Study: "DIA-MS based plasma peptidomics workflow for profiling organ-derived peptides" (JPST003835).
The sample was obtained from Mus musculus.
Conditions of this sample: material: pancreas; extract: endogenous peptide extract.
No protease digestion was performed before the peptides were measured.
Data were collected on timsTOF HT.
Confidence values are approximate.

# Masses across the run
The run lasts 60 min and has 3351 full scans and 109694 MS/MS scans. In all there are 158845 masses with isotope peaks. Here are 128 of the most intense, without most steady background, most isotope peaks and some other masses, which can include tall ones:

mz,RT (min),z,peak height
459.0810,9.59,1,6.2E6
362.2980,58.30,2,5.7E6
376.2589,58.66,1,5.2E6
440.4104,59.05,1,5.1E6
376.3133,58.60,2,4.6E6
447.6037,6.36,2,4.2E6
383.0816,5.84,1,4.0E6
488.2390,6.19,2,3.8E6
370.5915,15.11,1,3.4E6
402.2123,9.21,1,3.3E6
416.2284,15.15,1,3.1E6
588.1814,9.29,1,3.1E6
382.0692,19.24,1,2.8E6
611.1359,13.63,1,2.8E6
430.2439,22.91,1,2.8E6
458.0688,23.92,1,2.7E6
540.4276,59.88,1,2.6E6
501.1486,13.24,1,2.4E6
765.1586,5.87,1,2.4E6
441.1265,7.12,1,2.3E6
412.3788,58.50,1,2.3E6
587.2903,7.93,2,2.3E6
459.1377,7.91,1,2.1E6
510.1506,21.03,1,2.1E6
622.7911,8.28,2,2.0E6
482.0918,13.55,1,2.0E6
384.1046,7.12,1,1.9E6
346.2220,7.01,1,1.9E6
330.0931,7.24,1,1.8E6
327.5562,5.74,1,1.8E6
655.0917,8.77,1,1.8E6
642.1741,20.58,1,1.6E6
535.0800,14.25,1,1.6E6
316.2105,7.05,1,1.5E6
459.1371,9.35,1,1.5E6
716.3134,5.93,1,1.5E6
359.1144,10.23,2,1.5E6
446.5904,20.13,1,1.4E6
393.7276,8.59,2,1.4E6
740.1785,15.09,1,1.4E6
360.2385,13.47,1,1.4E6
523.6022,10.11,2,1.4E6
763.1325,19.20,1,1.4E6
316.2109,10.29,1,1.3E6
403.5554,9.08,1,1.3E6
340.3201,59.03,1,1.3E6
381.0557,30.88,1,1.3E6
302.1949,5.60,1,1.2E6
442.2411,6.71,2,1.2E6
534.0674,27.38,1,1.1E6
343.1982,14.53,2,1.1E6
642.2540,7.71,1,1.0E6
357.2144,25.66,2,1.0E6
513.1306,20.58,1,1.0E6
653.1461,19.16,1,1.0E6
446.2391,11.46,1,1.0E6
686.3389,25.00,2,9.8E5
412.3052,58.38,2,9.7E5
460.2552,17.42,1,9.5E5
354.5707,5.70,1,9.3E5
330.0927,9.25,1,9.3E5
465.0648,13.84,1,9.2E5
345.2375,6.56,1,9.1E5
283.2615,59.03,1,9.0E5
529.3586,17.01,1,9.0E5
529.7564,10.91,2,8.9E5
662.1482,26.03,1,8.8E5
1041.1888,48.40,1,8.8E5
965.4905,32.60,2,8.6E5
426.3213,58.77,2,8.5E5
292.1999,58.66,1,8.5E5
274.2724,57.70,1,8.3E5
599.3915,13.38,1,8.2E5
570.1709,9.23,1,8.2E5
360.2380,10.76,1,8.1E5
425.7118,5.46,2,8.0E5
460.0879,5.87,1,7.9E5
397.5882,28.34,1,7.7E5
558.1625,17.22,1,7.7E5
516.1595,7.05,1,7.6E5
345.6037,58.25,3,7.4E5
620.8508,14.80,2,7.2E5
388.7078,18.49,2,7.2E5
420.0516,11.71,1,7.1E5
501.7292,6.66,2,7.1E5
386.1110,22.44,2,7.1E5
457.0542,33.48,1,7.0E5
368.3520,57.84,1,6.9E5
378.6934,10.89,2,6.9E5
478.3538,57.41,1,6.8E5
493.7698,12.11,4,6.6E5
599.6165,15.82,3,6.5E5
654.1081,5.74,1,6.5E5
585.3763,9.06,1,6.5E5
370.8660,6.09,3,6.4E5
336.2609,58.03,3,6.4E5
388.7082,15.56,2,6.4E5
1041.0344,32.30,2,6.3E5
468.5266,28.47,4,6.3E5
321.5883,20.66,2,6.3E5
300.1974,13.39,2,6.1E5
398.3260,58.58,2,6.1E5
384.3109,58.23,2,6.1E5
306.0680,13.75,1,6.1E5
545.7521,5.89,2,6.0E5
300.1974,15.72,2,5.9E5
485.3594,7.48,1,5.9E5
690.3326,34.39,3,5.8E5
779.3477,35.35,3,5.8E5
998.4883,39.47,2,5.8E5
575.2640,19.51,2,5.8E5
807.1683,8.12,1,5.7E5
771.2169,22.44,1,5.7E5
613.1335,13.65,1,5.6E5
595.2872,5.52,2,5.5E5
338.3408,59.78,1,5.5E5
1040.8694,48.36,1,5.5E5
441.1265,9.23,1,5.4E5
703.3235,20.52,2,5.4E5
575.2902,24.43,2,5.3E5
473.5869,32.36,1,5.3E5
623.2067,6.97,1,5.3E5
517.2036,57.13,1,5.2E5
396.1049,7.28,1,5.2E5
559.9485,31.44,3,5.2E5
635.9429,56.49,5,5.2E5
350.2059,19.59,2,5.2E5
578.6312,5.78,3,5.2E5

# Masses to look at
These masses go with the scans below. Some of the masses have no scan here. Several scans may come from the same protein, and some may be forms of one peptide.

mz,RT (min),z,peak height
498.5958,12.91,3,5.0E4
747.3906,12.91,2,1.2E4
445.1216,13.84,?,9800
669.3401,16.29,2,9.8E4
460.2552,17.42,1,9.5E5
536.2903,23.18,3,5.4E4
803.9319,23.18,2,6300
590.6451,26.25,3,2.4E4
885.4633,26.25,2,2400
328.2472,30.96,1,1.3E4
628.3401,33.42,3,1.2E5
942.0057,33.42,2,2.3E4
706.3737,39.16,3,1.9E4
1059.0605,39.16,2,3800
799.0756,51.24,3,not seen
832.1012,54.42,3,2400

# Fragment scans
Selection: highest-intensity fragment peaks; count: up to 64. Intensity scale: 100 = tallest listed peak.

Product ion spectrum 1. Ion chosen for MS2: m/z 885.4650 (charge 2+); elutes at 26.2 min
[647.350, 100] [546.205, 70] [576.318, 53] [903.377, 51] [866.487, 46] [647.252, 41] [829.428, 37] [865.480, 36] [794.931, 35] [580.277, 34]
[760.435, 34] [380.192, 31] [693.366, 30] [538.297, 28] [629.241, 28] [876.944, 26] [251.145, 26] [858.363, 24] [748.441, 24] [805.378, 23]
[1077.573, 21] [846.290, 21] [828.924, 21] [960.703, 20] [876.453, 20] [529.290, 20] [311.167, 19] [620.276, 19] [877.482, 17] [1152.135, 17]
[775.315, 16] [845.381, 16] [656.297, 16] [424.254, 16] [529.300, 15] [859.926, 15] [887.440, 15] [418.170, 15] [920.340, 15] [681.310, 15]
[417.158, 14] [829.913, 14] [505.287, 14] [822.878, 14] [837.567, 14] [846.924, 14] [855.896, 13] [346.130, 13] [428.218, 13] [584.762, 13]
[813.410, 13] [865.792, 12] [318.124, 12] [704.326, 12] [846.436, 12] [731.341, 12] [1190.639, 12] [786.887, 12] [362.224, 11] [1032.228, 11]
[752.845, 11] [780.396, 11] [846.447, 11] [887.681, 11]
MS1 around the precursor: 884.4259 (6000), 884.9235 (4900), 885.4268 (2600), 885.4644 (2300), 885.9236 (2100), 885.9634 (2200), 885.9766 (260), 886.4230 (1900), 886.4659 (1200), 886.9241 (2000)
Rank 1: IHEAEISNQPLSRLY (confident)
From: CUB and zona pellucida-like domain-containing protein 1 (Cuzd1, P70412)
Fragment matches: {"b2": 251.145, "b3": 380.192, "y4": 538.297, "b5": 580.277, "b6": 693.366, "y6": 748.441, "b7": 780.396, "b14 2+": 794.931, "y14 2+": 828.924, "y14 2+ iso1": 829.428, "prec-H2O 2+": 876.453, "prec-NH3 2+": 876.944, "y9": 1077.573, "y10": 1190.639}

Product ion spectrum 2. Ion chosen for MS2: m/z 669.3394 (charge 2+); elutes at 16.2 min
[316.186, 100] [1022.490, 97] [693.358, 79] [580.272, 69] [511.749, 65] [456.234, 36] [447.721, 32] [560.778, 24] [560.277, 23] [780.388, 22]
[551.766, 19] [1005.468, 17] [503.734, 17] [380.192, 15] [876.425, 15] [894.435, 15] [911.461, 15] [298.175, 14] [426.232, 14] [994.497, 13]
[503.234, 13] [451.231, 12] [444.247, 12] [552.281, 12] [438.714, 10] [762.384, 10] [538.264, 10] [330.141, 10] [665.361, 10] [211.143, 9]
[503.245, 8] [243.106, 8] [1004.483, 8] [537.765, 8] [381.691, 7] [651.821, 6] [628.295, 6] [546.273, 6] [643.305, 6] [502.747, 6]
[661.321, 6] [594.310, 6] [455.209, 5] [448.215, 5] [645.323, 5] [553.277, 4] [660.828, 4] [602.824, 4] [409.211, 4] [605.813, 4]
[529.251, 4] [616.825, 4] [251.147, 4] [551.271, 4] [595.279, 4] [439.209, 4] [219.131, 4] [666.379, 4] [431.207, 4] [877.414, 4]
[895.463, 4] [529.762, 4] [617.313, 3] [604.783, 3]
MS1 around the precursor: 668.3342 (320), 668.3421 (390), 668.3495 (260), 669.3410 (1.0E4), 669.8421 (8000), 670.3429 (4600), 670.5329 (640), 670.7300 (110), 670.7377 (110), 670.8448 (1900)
Against scan 1, the neutral mass is about 432.25 Da lighter. Shared peaks include that scan's b2, b3, b5, b6 and b7. Moved by the same mass: scan 1's y6 to 316.186 (y3 here), y9 to 645.323 (y6 here).
Rank 1: IHEAEISNQPLS (confident)
From: CUB and zona pellucida-like domain-containing protein 1 (Cuzd1, P70412)
Fragment matches: {"internal-PL": 211.143, "y2": 219.131, "b2": 251.147, "y3-H2O": 298.175, "y3": 316.186, "internal-SNQ": 330.141, "b3": 380.192, "b7-H2O 2+": 381.691, "y4-H2O": 426.232, "b8-H2O 2+": 438.714, "b8-NH3 2+": 439.209, "y4": 444.247, "b8 2+": 447.721, "b4": 451.231, "b9-H2O 2+": 502.747, "b9-NH3 2+": 503.234, "b9 2+": 511.749, "b10-H2O 2+": 551.271, "b10-NH3 2+": 551.766, "a5": 552.281, "b10 2+": 560.277, "b10 2+ iso1": 560.778, "b5": 580.272, "b11 2+": 616.825, "y6-NH3": 628.295, "y6": 645.323, "prec-NH3 2+": 660.828, "a6": 665.361, "b6": 693.358, "b7-H2O": 762.384, "b7": 780.388, "b8-H2O": 876.425, "b8-NH3": 877.414, "b8": 894.435, "a9": 994.497, "b9-H2O": 1004.483, "b9-NH3": 1005.468, "b9": 1022.490}

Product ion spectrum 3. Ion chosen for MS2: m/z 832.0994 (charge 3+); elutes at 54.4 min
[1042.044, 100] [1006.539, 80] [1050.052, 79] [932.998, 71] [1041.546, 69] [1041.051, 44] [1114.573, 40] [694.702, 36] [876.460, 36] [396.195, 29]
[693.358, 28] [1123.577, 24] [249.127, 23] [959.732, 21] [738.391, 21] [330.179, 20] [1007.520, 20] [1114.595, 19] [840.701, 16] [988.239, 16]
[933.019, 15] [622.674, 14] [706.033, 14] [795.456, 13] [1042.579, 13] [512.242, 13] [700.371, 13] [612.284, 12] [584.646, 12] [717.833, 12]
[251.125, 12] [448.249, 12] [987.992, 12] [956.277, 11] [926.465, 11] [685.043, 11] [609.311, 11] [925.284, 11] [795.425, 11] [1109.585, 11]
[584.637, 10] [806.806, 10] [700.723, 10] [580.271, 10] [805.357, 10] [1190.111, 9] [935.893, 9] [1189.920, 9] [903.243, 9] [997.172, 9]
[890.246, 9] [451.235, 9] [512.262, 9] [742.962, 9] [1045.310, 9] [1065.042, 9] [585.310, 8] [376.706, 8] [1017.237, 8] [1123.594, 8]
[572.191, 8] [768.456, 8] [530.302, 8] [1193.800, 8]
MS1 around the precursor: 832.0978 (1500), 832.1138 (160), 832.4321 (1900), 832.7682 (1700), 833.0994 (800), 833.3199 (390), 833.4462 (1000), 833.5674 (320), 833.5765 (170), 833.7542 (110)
Compared with scan 2, this peptide measures about 1156.61 Da heavier. The peaks in common include scan 2's b4, b5 and b6.
Rank 1: IHEAEISNQPLSRLYLFSFMV (fairly confident)
From: CUB and zona pellucida-like domain-containing protein 1 (Cuzd1, P70412)
Fragment matches: {"y2": 249.127, "y3": 396.195, "b4": 451.235, "b5": 580.271, "y5-H2O": 612.284, "b6": 693.358, "b13 2+": 738.391, "b15 2+": 876.460, "b16 2+": 932.998, "b17 2+": 1006.539, "b18-H2O 2+": 1041.051, "b18-NH3 2+": 1041.546, "b18-NH3 2+ iso1": 1042.044, "b18 2+": 1050.052, "b19-H2O 2+": 1114.573, "b19 2+": 1123.577}

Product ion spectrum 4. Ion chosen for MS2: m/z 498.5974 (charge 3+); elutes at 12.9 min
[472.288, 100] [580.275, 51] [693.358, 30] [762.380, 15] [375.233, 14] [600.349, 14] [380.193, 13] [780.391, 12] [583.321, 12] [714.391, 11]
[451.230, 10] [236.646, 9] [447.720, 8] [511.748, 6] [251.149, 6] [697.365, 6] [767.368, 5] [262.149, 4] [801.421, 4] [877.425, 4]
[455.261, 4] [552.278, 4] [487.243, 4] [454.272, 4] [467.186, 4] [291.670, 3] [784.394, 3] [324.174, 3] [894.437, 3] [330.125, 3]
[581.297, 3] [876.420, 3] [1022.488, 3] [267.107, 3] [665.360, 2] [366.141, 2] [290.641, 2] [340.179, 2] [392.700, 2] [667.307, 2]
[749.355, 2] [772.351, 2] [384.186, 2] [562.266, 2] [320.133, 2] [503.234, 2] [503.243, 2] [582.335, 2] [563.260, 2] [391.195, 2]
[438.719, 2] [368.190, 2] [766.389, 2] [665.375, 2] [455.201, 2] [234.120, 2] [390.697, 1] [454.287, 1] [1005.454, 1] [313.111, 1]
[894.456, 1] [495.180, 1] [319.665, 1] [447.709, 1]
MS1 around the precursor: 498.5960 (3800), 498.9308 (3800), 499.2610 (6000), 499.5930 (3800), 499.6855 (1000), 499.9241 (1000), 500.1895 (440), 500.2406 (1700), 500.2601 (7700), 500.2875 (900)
Compared with scan 2, the neutral mass is about 156.11 Da heavier. The peaks in common include scan 2's b4, b5, b6, b7, b8, b8 2+, b9 and b9 2+. Shifted by that mass: scan 2's y2 to 375.233 (y3 here), y3 to 472.288 (y4 here), y4 to 600.349 (y5 here), y6 to 801.421 (y7 here).
Rank 1: IHEAEISNQPLSR (confident)
From: CUB and zona pellucida-like domain-containing protein 1 (Cuzd1, P70412)
Fragment matches: {"y4 2+": 236.646, "b2": 251.149, "y2": 262.149, "internal-HE": 267.107, "b5 2+": 290.641, "y5-H2O 2+": 291.670, "y3": 375.233, "b3": 380.193, "b7 2+": 390.697, "y7-NH3 2+": 392.700, "b8-H2O 2+": 438.719, "b8 2+": 447.720, "b4": 451.230, "y4-H2O": 454.272, "y4-NH3": 455.261, "internal-HEAE": 467.186, "y4": 472.288, "b9-NH3 2+": 503.234, "b9 2+": 511.748, "a5": 552.278, "b5-H2O": 562.266, "b5": 580.275, "y5-H2O": 582.335, "y5-NH3": 583.321, "y5": 600.349, "a6": 665.360, "b6": 693.358, "y6-NH3": 697.365, "y6": 714.391, "b7-H2O": 762.380, "b7": 780.391, "y7-NH3": 784.394, "y7": 801.421, "b8-H2O": 876.420, "b8": 894.437, "b9-NH3": 1005.454, "b9": 1022.488}

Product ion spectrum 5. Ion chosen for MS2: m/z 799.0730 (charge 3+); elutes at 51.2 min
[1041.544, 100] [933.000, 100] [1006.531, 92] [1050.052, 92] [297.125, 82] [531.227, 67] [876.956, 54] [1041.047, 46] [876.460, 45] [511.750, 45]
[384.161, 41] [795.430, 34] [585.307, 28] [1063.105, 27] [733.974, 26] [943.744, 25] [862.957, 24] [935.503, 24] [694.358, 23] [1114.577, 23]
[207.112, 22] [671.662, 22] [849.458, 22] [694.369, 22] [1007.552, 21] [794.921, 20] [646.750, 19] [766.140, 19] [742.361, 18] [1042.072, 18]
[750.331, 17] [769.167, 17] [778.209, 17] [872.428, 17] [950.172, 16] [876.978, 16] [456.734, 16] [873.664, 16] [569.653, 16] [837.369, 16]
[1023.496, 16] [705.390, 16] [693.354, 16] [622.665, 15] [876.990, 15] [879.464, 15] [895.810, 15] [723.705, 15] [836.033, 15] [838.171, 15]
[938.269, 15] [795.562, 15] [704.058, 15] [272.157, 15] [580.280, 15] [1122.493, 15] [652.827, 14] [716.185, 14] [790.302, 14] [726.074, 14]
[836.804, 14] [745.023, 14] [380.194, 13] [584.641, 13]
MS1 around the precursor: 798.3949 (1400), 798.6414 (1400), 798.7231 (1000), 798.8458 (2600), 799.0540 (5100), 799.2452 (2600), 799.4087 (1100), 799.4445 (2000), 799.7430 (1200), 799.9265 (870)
Relative to scan 3, this peptide measures about 99.08 Da lighter. Shared peaks include scan 3's b5, b6, b15 2+, b16 2+, b17 2+ and b18 2+.
Rank 1: IHEAEISNQPLSRLYLFSFM (fairly confident)
From: CUB and zona pellucida-like domain-containing protein 1 (Cuzd1, P70412)
Fragment matches: {"y2": 297.125, "b3": 380.194, "y3": 384.161, "b9 2+": 511.750, "y4": 531.227, "b5": 580.280, "b6": 693.354, "b14 2+": 794.921, "b14 2+ iso1": 795.430, "b15 2+": 876.460, "b15 2+ iso1": 876.956, "b16 2+": 933.000, "b17 2+": 1006.531, "b18-H2O 2+": 1041.047, "b18-NH3 2+": 1041.544, "b18 2+": 1050.052, "b19-H2O 2+": 1114.577}

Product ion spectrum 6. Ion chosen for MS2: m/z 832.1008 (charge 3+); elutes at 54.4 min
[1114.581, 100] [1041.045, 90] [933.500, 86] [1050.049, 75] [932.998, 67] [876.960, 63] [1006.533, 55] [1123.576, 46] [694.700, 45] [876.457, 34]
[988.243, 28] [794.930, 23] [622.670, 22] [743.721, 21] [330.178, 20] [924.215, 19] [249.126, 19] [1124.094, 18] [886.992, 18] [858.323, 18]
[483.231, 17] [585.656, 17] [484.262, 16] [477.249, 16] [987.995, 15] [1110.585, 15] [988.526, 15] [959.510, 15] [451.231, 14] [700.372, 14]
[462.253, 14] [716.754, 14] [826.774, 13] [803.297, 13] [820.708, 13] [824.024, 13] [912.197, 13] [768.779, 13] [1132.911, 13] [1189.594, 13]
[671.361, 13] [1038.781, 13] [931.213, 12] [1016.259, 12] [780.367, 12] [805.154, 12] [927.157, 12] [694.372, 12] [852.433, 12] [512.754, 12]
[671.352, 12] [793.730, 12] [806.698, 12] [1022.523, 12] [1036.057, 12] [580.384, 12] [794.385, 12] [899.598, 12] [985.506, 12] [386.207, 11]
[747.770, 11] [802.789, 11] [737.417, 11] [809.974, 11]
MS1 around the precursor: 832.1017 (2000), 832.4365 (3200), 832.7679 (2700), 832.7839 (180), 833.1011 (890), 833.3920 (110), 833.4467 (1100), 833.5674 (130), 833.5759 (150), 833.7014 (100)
Same precursor as scan 3 and at about the same time. Shared peaks include scan 3's b4, b15 2+, b16 2+, b17 2+, b18 2+, b19 2+ and y2.
Rank 1: IHEAEISNQPLSRLYLFSFMV (fairly confident)
From: CUB and zona pellucida-like domain-containing protein 1 (Cuzd1, P70412)
Fragment matches: {"y2": 249.126, "b4": 451.231, "y4": 483.231, "b14 2+": 794.930, "b15 2+": 876.457, "b15 2+ iso1": 876.960, "b16 2+": 932.998, "b16 2+ iso1": 933.500, "b17 2+": 1006.533, "y17 2+": 1022.523, "b18-H2O 2+": 1041.045, "b18 2+": 1050.049, "b19-H2O 2+": 1114.581, "b19 2+": 1123.576}

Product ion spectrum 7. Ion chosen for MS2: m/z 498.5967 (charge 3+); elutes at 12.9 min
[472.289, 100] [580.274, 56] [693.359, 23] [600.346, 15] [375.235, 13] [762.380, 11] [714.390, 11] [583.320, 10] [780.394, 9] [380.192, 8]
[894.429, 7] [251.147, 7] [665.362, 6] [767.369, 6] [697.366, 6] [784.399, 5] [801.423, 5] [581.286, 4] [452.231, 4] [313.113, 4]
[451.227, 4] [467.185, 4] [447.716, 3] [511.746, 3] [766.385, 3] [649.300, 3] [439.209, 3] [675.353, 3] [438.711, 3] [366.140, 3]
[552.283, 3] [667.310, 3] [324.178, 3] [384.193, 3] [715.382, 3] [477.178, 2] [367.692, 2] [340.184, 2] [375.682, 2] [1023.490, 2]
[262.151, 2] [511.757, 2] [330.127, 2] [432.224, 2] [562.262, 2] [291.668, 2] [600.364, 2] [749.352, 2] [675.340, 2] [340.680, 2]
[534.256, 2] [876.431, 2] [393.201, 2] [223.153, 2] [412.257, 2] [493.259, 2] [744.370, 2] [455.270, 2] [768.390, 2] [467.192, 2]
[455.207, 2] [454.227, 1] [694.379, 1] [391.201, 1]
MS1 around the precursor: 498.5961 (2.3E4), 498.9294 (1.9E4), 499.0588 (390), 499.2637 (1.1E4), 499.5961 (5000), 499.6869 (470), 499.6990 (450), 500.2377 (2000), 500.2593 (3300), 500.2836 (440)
Same precursor as scan 4 and at about the same time. The peaks in common include that scan's b8 2+, b9 2+, y2, y3, y4, y5, y6 and y7.
Rank 1: IHEAEISNQPLSR (confident)
From: CUB and zona pellucida-like domain-containing protein 1 (Cuzd1, P70412)
Fragment matches: {"a2": 223.153, "b2": 251.147, "y2": 262.151, "y5-H2O 2+": 291.668, "internal-EAE": 330.127, "y3": 375.235, "b3": 380.192, "b8-H2O 2+": 438.711, "b8-NH3 2+": 439.209, "b8 2+": 447.716, "b4": 451.227, "y4-NH3": 455.270, "internal-HEAE": 467.185, "y4": 472.289, "b9 2+": 511.746, "b5-H2O": 562.262, "b5": 580.274, "y5-NH3": 583.320, "y5": 600.346, "a6": 665.362, "b6-H2O": 675.340, "b6": 693.359, "y6-NH3": 697.366, "y6": 714.390, "b7-H2O": 762.380, "b7": 780.394, "y7-NH3": 784.399, "y7": 801.423, "b8-H2O": 876.431, "b8": 894.429}

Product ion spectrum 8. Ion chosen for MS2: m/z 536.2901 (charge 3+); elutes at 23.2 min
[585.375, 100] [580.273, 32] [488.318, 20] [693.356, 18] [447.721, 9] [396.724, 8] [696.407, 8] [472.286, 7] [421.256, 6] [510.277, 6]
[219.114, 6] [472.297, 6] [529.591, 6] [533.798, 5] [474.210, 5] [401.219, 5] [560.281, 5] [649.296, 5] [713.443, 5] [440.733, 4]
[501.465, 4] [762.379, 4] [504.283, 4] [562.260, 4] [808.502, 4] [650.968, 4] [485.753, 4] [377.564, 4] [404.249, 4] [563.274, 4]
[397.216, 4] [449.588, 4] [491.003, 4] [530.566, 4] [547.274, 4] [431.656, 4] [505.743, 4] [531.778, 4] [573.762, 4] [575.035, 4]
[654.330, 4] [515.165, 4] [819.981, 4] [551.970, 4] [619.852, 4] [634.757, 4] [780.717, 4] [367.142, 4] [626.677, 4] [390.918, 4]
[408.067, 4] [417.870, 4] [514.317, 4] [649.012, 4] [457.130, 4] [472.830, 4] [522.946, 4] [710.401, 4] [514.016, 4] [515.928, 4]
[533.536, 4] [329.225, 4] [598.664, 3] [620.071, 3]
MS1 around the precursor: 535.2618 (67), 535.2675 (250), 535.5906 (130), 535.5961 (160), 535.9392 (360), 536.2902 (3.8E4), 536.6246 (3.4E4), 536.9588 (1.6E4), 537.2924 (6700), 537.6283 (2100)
Relative to scan 4, this peptide measures about 113.08 Da heavier. The peaks in common include that scan's b5, b6 and b8 2+. Shifted by that mass: that scan's y3 to 488.318 (y4 here), y4 to 585.375 (y5 here), y5 to 713.443 (y6 here).
Rank 1: IHEAEISNQPLSRL (fairly confident)
From: CUB and zona pellucida-like domain-containing protein 1 (Cuzd1, P70412)
Fragment matches: {"b8 2+": 447.721, "y4": 488.318, "b10 2+": 560.281, "b5-H2O": 562.260, "b5": 580.273, "y5": 585.375, "b6": 693.356, "y6-NH3": 696.407, "y6": 713.443, "b7-H2O": 762.379}

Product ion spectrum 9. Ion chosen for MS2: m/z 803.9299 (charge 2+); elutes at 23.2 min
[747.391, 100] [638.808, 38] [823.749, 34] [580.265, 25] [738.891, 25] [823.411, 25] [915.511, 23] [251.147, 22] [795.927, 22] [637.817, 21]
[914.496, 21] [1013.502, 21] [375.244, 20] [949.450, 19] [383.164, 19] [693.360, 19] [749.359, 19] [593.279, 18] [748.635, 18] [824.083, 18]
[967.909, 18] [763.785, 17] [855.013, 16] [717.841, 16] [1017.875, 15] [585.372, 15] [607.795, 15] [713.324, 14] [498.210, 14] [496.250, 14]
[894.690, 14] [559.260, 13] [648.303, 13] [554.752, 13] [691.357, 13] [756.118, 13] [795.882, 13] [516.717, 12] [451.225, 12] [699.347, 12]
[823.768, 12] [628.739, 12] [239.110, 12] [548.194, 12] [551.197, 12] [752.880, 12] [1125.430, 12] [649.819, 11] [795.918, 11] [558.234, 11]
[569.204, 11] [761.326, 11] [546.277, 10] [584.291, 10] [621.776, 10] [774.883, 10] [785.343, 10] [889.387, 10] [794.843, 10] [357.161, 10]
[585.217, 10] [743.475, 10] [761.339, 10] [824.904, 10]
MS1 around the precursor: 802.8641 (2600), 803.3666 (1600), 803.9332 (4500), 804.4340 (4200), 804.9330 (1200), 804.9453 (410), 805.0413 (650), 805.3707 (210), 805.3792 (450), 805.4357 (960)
Against scan 4, this peptide measures about 113.07 Da heavier. Recurring here: scan 4's b2, b4 and b5. Moved by the same mass: scan 4's y4 to 585.372 (y5 here), y7 to 914.496 (y8 here).
Rank 1: IHEAEISNQPLSRL (fairly confident)
From: CUB and zona pellucida-like domain-containing protein 1 (Cuzd1, P70412)
Fragment matches: {"b2": 251.147, "b4": 451.225, "b5": 580.265, "y5": 585.372, "y13 2+": 747.391, "y8": 914.496}

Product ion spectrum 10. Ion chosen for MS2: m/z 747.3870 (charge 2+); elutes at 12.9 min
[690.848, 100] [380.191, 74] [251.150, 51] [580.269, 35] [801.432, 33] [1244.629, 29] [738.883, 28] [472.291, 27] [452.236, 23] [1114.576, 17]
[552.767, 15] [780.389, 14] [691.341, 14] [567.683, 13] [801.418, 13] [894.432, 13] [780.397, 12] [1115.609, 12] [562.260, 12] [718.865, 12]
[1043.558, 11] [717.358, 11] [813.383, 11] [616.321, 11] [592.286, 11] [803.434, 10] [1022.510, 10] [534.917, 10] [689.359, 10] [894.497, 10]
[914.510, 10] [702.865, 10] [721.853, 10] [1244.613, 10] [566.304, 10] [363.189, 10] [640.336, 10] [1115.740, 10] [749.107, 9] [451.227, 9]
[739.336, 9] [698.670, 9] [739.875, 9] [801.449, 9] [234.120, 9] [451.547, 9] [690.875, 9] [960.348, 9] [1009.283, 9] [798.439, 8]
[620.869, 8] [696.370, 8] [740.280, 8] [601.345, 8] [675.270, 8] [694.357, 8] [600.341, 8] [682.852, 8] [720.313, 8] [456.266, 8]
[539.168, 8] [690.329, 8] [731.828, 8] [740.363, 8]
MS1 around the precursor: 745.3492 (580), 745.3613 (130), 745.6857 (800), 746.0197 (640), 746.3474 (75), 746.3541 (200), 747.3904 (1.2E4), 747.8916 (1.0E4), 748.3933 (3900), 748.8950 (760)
The same neutral mass as scan 7, in a different charge state and at about the same time. Shared peaks include that scan's b3, b4, b5, b7, b8, y4, y5 and y7.
Rank 1: IHEAEISNQPLSR (confident)
From: CUB and zona pellucida-like domain-containing protein 1 (Cuzd1, P70412)
Fragment matches: {"b2": 251.150, "b3": 380.191, "b4": 451.227, "y4": 472.291, "b5-H2O": 562.260, "b5": 580.269, "y5": 600.341, "y12 2+": 690.848, "y6-H2O": 696.370, "prec-NH3 2+": 738.883, "b7": 780.389, "y7": 801.418, "b8": 894.432, "y8": 914.510, "b9": 1022.510, "y9": 1043.558, "y10": 1114.576}

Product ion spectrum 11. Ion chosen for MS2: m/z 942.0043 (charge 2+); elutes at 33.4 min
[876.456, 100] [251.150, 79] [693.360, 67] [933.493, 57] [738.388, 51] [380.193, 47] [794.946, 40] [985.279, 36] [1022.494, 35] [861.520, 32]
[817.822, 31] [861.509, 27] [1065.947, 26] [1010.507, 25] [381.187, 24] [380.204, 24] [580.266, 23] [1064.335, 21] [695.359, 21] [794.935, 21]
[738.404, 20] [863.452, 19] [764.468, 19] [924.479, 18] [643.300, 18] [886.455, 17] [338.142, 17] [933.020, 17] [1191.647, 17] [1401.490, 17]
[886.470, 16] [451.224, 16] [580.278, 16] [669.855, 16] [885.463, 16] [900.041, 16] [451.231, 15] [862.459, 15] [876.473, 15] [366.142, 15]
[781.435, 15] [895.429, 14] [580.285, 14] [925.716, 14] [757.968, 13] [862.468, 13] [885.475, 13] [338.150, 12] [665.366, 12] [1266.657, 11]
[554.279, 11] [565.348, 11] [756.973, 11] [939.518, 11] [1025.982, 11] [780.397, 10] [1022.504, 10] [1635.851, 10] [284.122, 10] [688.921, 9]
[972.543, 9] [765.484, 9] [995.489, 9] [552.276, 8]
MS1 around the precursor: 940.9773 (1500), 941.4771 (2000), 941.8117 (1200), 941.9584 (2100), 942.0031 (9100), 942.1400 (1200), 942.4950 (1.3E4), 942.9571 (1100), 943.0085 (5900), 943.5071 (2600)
Relative to scan 1, the neutral mass is about 113.08 Da heavier. The peaks in common include scan 1's b2, b3, b5, b6, b7 and b14 2+. Shifted by that mass, divided by the ion's charge: that scan's y6 to 861.520 (y7 here), y14 2+ to 885.463 (y15 2+ here).
Rank 1: IHEAEISNQPLSRLYL (confident)
From: CUB and zona pellucida-like domain-containing protein 1 (Cuzd1, P70412)
Fragment matches: {"b2": 251.150, "b3": 380.193, "b4": 451.231, "a5": 552.276, "b5": 580.278, "a6": 665.366, "b6": 693.360, "b13 2+": 738.388, "y6": 764.468, "b7": 780.397, "b14 2+": 794.935, "y7": 861.520, "b15 2+": 876.456, "y15 2+": 885.463, "prec-NH3 2+": 933.493, "y8-NH3": 972.543, "b9": 1022.494}

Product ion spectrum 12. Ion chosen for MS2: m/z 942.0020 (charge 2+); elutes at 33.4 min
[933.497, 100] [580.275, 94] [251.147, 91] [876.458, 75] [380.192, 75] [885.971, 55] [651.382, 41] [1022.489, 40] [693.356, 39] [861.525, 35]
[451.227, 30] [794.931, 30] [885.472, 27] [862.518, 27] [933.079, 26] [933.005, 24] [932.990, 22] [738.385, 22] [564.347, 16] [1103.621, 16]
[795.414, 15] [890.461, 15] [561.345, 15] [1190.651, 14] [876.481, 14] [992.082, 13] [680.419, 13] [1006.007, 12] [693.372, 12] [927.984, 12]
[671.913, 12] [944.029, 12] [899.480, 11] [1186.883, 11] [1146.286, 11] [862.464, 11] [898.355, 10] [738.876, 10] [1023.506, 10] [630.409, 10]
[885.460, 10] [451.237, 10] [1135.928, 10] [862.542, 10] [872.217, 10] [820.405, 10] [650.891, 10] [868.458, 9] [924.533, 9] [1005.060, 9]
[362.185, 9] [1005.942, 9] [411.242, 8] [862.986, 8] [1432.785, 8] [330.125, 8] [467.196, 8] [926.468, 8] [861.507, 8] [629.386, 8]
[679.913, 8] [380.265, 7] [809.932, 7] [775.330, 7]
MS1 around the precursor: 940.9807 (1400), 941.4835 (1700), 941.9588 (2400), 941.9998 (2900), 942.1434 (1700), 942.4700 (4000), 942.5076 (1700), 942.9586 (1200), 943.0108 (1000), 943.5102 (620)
Same precursor as scan 11 and at about the same time. Recurring here: scan 11's b5, b6, b9, b13 2+, b14 2+, b15 2+, y7 and y15 2+.
Rank 1: IHEAEISNQPLSRLYL (confident)
From: CUB and zona pellucida-like domain-containing protein 1 (Cuzd1, P70412)
Fragment matches: {"b2": 251.147, "b3-H2O": 362.185, "b3": 380.192, "b4": 451.227, "y4": 564.347, "b5": 580.275, "y5": 651.382, "b6": 693.356, "b13 2+": 738.385, "b14 2+": 794.931, "y7": 861.525, "b15 2+": 876.458, "y15 2+": 885.460, "prec-H2O 2+": 933.005, "prec-NH3 2+": 933.497, "b9": 1022.489, "y9": 1103.621, "y10": 1190.651, "y12": 1432.785}

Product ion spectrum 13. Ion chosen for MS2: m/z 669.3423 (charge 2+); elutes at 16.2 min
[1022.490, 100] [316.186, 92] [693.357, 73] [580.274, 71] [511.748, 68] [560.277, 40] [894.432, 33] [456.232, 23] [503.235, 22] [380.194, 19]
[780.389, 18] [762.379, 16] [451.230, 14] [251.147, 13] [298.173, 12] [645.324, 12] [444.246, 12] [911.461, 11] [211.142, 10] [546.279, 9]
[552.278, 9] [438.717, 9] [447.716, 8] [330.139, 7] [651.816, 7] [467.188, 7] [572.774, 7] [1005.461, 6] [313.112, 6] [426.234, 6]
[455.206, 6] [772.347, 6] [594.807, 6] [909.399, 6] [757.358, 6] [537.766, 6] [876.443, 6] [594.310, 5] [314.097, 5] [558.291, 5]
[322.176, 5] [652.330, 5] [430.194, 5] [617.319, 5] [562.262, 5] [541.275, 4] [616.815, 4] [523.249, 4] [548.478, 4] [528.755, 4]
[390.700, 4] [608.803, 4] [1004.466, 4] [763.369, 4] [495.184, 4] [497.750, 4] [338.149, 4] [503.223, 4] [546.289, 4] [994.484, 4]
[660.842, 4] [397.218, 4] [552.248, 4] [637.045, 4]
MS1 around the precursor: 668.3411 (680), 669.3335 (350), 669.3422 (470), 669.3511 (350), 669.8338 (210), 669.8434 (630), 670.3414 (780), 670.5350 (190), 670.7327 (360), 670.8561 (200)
Same precursor as scan 2 and at about the same time. Shared peaks include scan 2's b8 2+, b9, b9 2+, b10 2+, b11 2+, y3, y4 and y6.
Rank 1: IHEAEISNQPLS (confident)
From: CUB and zona pellucida-like domain-containing protein 1 (Cuzd1, P70412)
Fragment matches: {"internal-PL": 211.142, "b2": 251.147, "y3-H2O": 298.173, "y3": 316.186, "internal-SNQ": 330.139, "b3": 380.194, "b7 2+": 390.700, "y4-H2O": 426.234, "b8-H2O 2+": 438.717, "y4": 444.246, "b8 2+": 447.716, "b4": 451.230, "internal-HEAE": 467.188, "b9-NH3 2+": 503.235, "b9 2+": 511.748, "a5": 552.278, "y5": 558.291, "b10 2+": 560.277, "b5-H2O": 562.262, "b5": 580.274, "b11 2+": 616.815, "b11 2+ iso1": 617.319, "y6": 645.324, "b6": 693.357, "b7-H2O": 762.379, "b7": 780.389, "b8": 894.432, "b9-H2O": 1004.466, "b9-NH3": 1005.461, "b9": 1022.490}

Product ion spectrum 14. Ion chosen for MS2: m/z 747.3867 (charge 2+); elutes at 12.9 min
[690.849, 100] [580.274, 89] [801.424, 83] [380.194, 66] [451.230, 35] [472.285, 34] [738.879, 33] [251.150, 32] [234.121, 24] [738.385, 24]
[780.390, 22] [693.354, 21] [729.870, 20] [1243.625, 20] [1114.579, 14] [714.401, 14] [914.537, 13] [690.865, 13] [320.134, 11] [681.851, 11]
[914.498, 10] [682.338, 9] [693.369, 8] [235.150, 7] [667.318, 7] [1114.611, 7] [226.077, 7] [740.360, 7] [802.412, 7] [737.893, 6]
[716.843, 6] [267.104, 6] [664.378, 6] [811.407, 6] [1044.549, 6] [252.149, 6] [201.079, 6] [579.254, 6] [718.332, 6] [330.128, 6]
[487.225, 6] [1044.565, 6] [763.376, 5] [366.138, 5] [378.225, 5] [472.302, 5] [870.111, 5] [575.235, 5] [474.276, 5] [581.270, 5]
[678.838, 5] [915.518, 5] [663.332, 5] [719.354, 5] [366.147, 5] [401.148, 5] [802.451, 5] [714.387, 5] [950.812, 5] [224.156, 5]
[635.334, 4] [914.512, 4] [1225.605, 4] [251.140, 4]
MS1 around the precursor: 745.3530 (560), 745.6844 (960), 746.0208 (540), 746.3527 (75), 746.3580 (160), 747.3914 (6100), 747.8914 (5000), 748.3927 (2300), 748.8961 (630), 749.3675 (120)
The same precursor as scan 10 and at about the same time. Recurring here: scan 10's b4, b5, b7, y4, y7, y8, y10 and y12 2+.
Rank 1: IHEAEISNQPLSR (confident)
From: CUB and zona pellucida-like domain-containing protein 1 (Cuzd1, P70412)
Fragment matches: {"b2": 251.150, "internal-EAE": 330.128, "b3": 380.194, "b4": 451.230, "y4": 472.285, "b5": 580.274, "y12-H2O 2+": 681.851, "y12-NH3 2+": 682.338, "y12 2+": 690.849, "b6": 693.354, "y6": 714.387, "prec-H2O 2+": 738.385, "prec-NH3 2+": 738.879, "b7": 780.390, "y7": 801.424, "y8": 914.512, "y8 iso1": 915.518, "y10": 1114.579, "y11-H2O": 1225.605, "y11": 1243.625}

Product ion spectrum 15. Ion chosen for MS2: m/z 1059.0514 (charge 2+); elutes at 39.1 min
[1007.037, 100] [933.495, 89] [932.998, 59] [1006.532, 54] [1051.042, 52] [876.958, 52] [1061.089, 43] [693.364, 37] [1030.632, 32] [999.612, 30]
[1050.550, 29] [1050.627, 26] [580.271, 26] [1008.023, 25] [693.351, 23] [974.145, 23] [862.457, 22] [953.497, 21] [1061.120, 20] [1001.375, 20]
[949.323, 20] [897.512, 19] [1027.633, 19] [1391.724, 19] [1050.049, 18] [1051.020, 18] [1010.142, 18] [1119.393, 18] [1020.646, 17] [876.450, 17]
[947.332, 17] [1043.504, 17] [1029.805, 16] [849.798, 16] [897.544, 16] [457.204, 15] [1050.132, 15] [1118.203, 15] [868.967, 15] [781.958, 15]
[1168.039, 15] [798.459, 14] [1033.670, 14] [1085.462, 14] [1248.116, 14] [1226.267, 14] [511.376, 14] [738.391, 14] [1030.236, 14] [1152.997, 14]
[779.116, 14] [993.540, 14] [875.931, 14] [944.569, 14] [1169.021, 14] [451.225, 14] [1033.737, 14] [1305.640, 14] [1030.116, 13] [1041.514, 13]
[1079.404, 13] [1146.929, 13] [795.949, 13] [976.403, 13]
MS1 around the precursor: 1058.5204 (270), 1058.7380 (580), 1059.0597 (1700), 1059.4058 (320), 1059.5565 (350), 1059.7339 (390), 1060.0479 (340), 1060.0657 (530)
Compared with scan 11, this peptide measures about 234.09 Da heavier. Shared peaks include scan 11's b4, b5, b6, b13 2+ and b15 2+.
Rank 1: IHEAEISNQPLSRLYLFS (fairly confident)
From: CUB and zona pellucida-like domain-containing protein 1 (Cuzd1, P70412)
Fragment matches: {"b4": 451.225, "b5": 580.271, "b6": 693.351, "b13 2+": 738.391, "y6": 798.459, "b15 2+": 876.450, "b16 2+": 932.998, "b16 2+ iso1": 933.495, "b17 2+": 1006.532, "b17 2+ iso1": 1007.037, "prec-H2O 2+": 1050.049, "prec-NH3 2+": 1050.550}

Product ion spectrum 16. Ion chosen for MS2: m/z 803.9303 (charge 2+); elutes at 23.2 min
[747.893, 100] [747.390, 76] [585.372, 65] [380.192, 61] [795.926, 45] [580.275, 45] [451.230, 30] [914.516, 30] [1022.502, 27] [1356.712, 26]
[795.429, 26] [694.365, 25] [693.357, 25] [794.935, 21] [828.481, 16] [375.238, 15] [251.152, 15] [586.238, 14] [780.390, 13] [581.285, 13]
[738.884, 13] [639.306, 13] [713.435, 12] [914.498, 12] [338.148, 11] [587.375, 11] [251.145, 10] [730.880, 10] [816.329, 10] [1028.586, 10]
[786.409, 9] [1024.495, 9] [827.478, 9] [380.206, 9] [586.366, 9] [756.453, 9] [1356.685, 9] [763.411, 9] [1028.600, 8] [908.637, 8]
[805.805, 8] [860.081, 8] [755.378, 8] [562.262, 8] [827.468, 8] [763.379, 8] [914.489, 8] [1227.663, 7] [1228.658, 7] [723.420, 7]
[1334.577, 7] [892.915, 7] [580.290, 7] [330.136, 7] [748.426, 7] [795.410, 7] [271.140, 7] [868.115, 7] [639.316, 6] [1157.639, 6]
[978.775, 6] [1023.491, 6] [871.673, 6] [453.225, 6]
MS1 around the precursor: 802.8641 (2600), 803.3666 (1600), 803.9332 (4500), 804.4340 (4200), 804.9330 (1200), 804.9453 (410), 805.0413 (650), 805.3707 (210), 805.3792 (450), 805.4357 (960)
The same precursor as scan 9 and at about the same time. Shared peaks include that scan's b2, b4, b5, y5, y8 and y13 2+.
Rank 1: IHEAEISNQPLSRL (confident)
From: CUB and zona pellucida-like domain-containing protein 1 (Cuzd1, P70412)
Fragment matches: {"b2": 251.152, "internal-HEA": 338.148, "y3": 375.238, "b3": 380.192, "b4": 451.230, "b5-H2O": 562.262, "b5": 580.275, "y5": 585.372, "b6": 693.357, "y6": 713.435, "y13-NH3 2+": 738.884, "y13 2+": 747.390, "y13 2+ iso1": 747.893, "b7": 780.390, "prec-H2O 2+": 794.935, "prec-NH3 2+": 795.410, "y7": 827.478, "y8": 914.498, "b9": 1022.502, "y11": 1227.663, "y11 iso1": 1228.658, "y12": 1356.712}

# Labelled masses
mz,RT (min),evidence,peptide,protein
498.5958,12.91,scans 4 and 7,IHEAEISNQPLSR,Cuzd1
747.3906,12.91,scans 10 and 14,IHEAEISNQPLSR,Cuzd1
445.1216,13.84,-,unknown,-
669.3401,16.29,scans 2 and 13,IHEAEISNQPLS,Cuzd1
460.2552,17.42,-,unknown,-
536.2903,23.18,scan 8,IHEAEISNQPLSRL,Cuzd1
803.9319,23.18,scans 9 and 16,IHEAEISNQPLSRL,Cuzd1
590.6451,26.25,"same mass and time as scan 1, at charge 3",IHEAEISNQPLSRLY,Cuzd1
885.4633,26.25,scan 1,IHEAEISNQPLSRLY,Cuzd1
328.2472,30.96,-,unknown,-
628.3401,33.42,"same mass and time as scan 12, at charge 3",IHEAEISNQPLSRLYL,Cuzd1
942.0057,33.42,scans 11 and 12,IHEAEISNQPLSRLYL,Cuzd1
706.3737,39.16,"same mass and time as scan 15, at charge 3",IHEAEISNQPLSRLYLFS,Cuzd1
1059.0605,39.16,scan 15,IHEAEISNQPLSRLYLFS,Cuzd1
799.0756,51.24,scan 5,IHEAEISNQPLSRLYLFSFM,Cuzd1
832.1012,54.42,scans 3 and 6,IHEAEISNQPLSRLYLFSFMV,Cuzd1

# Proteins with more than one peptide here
- Scans 1, 2, 3, 4, 5, 6, 7, 8, 9, 10, 11, 12, 13, 14, 15 and 16: 8 peptides of CUB and zona pellucida-like domain-containing protein 1 (Cuzd1, P70412). These scans cover residues 556-576 of its 607 residues.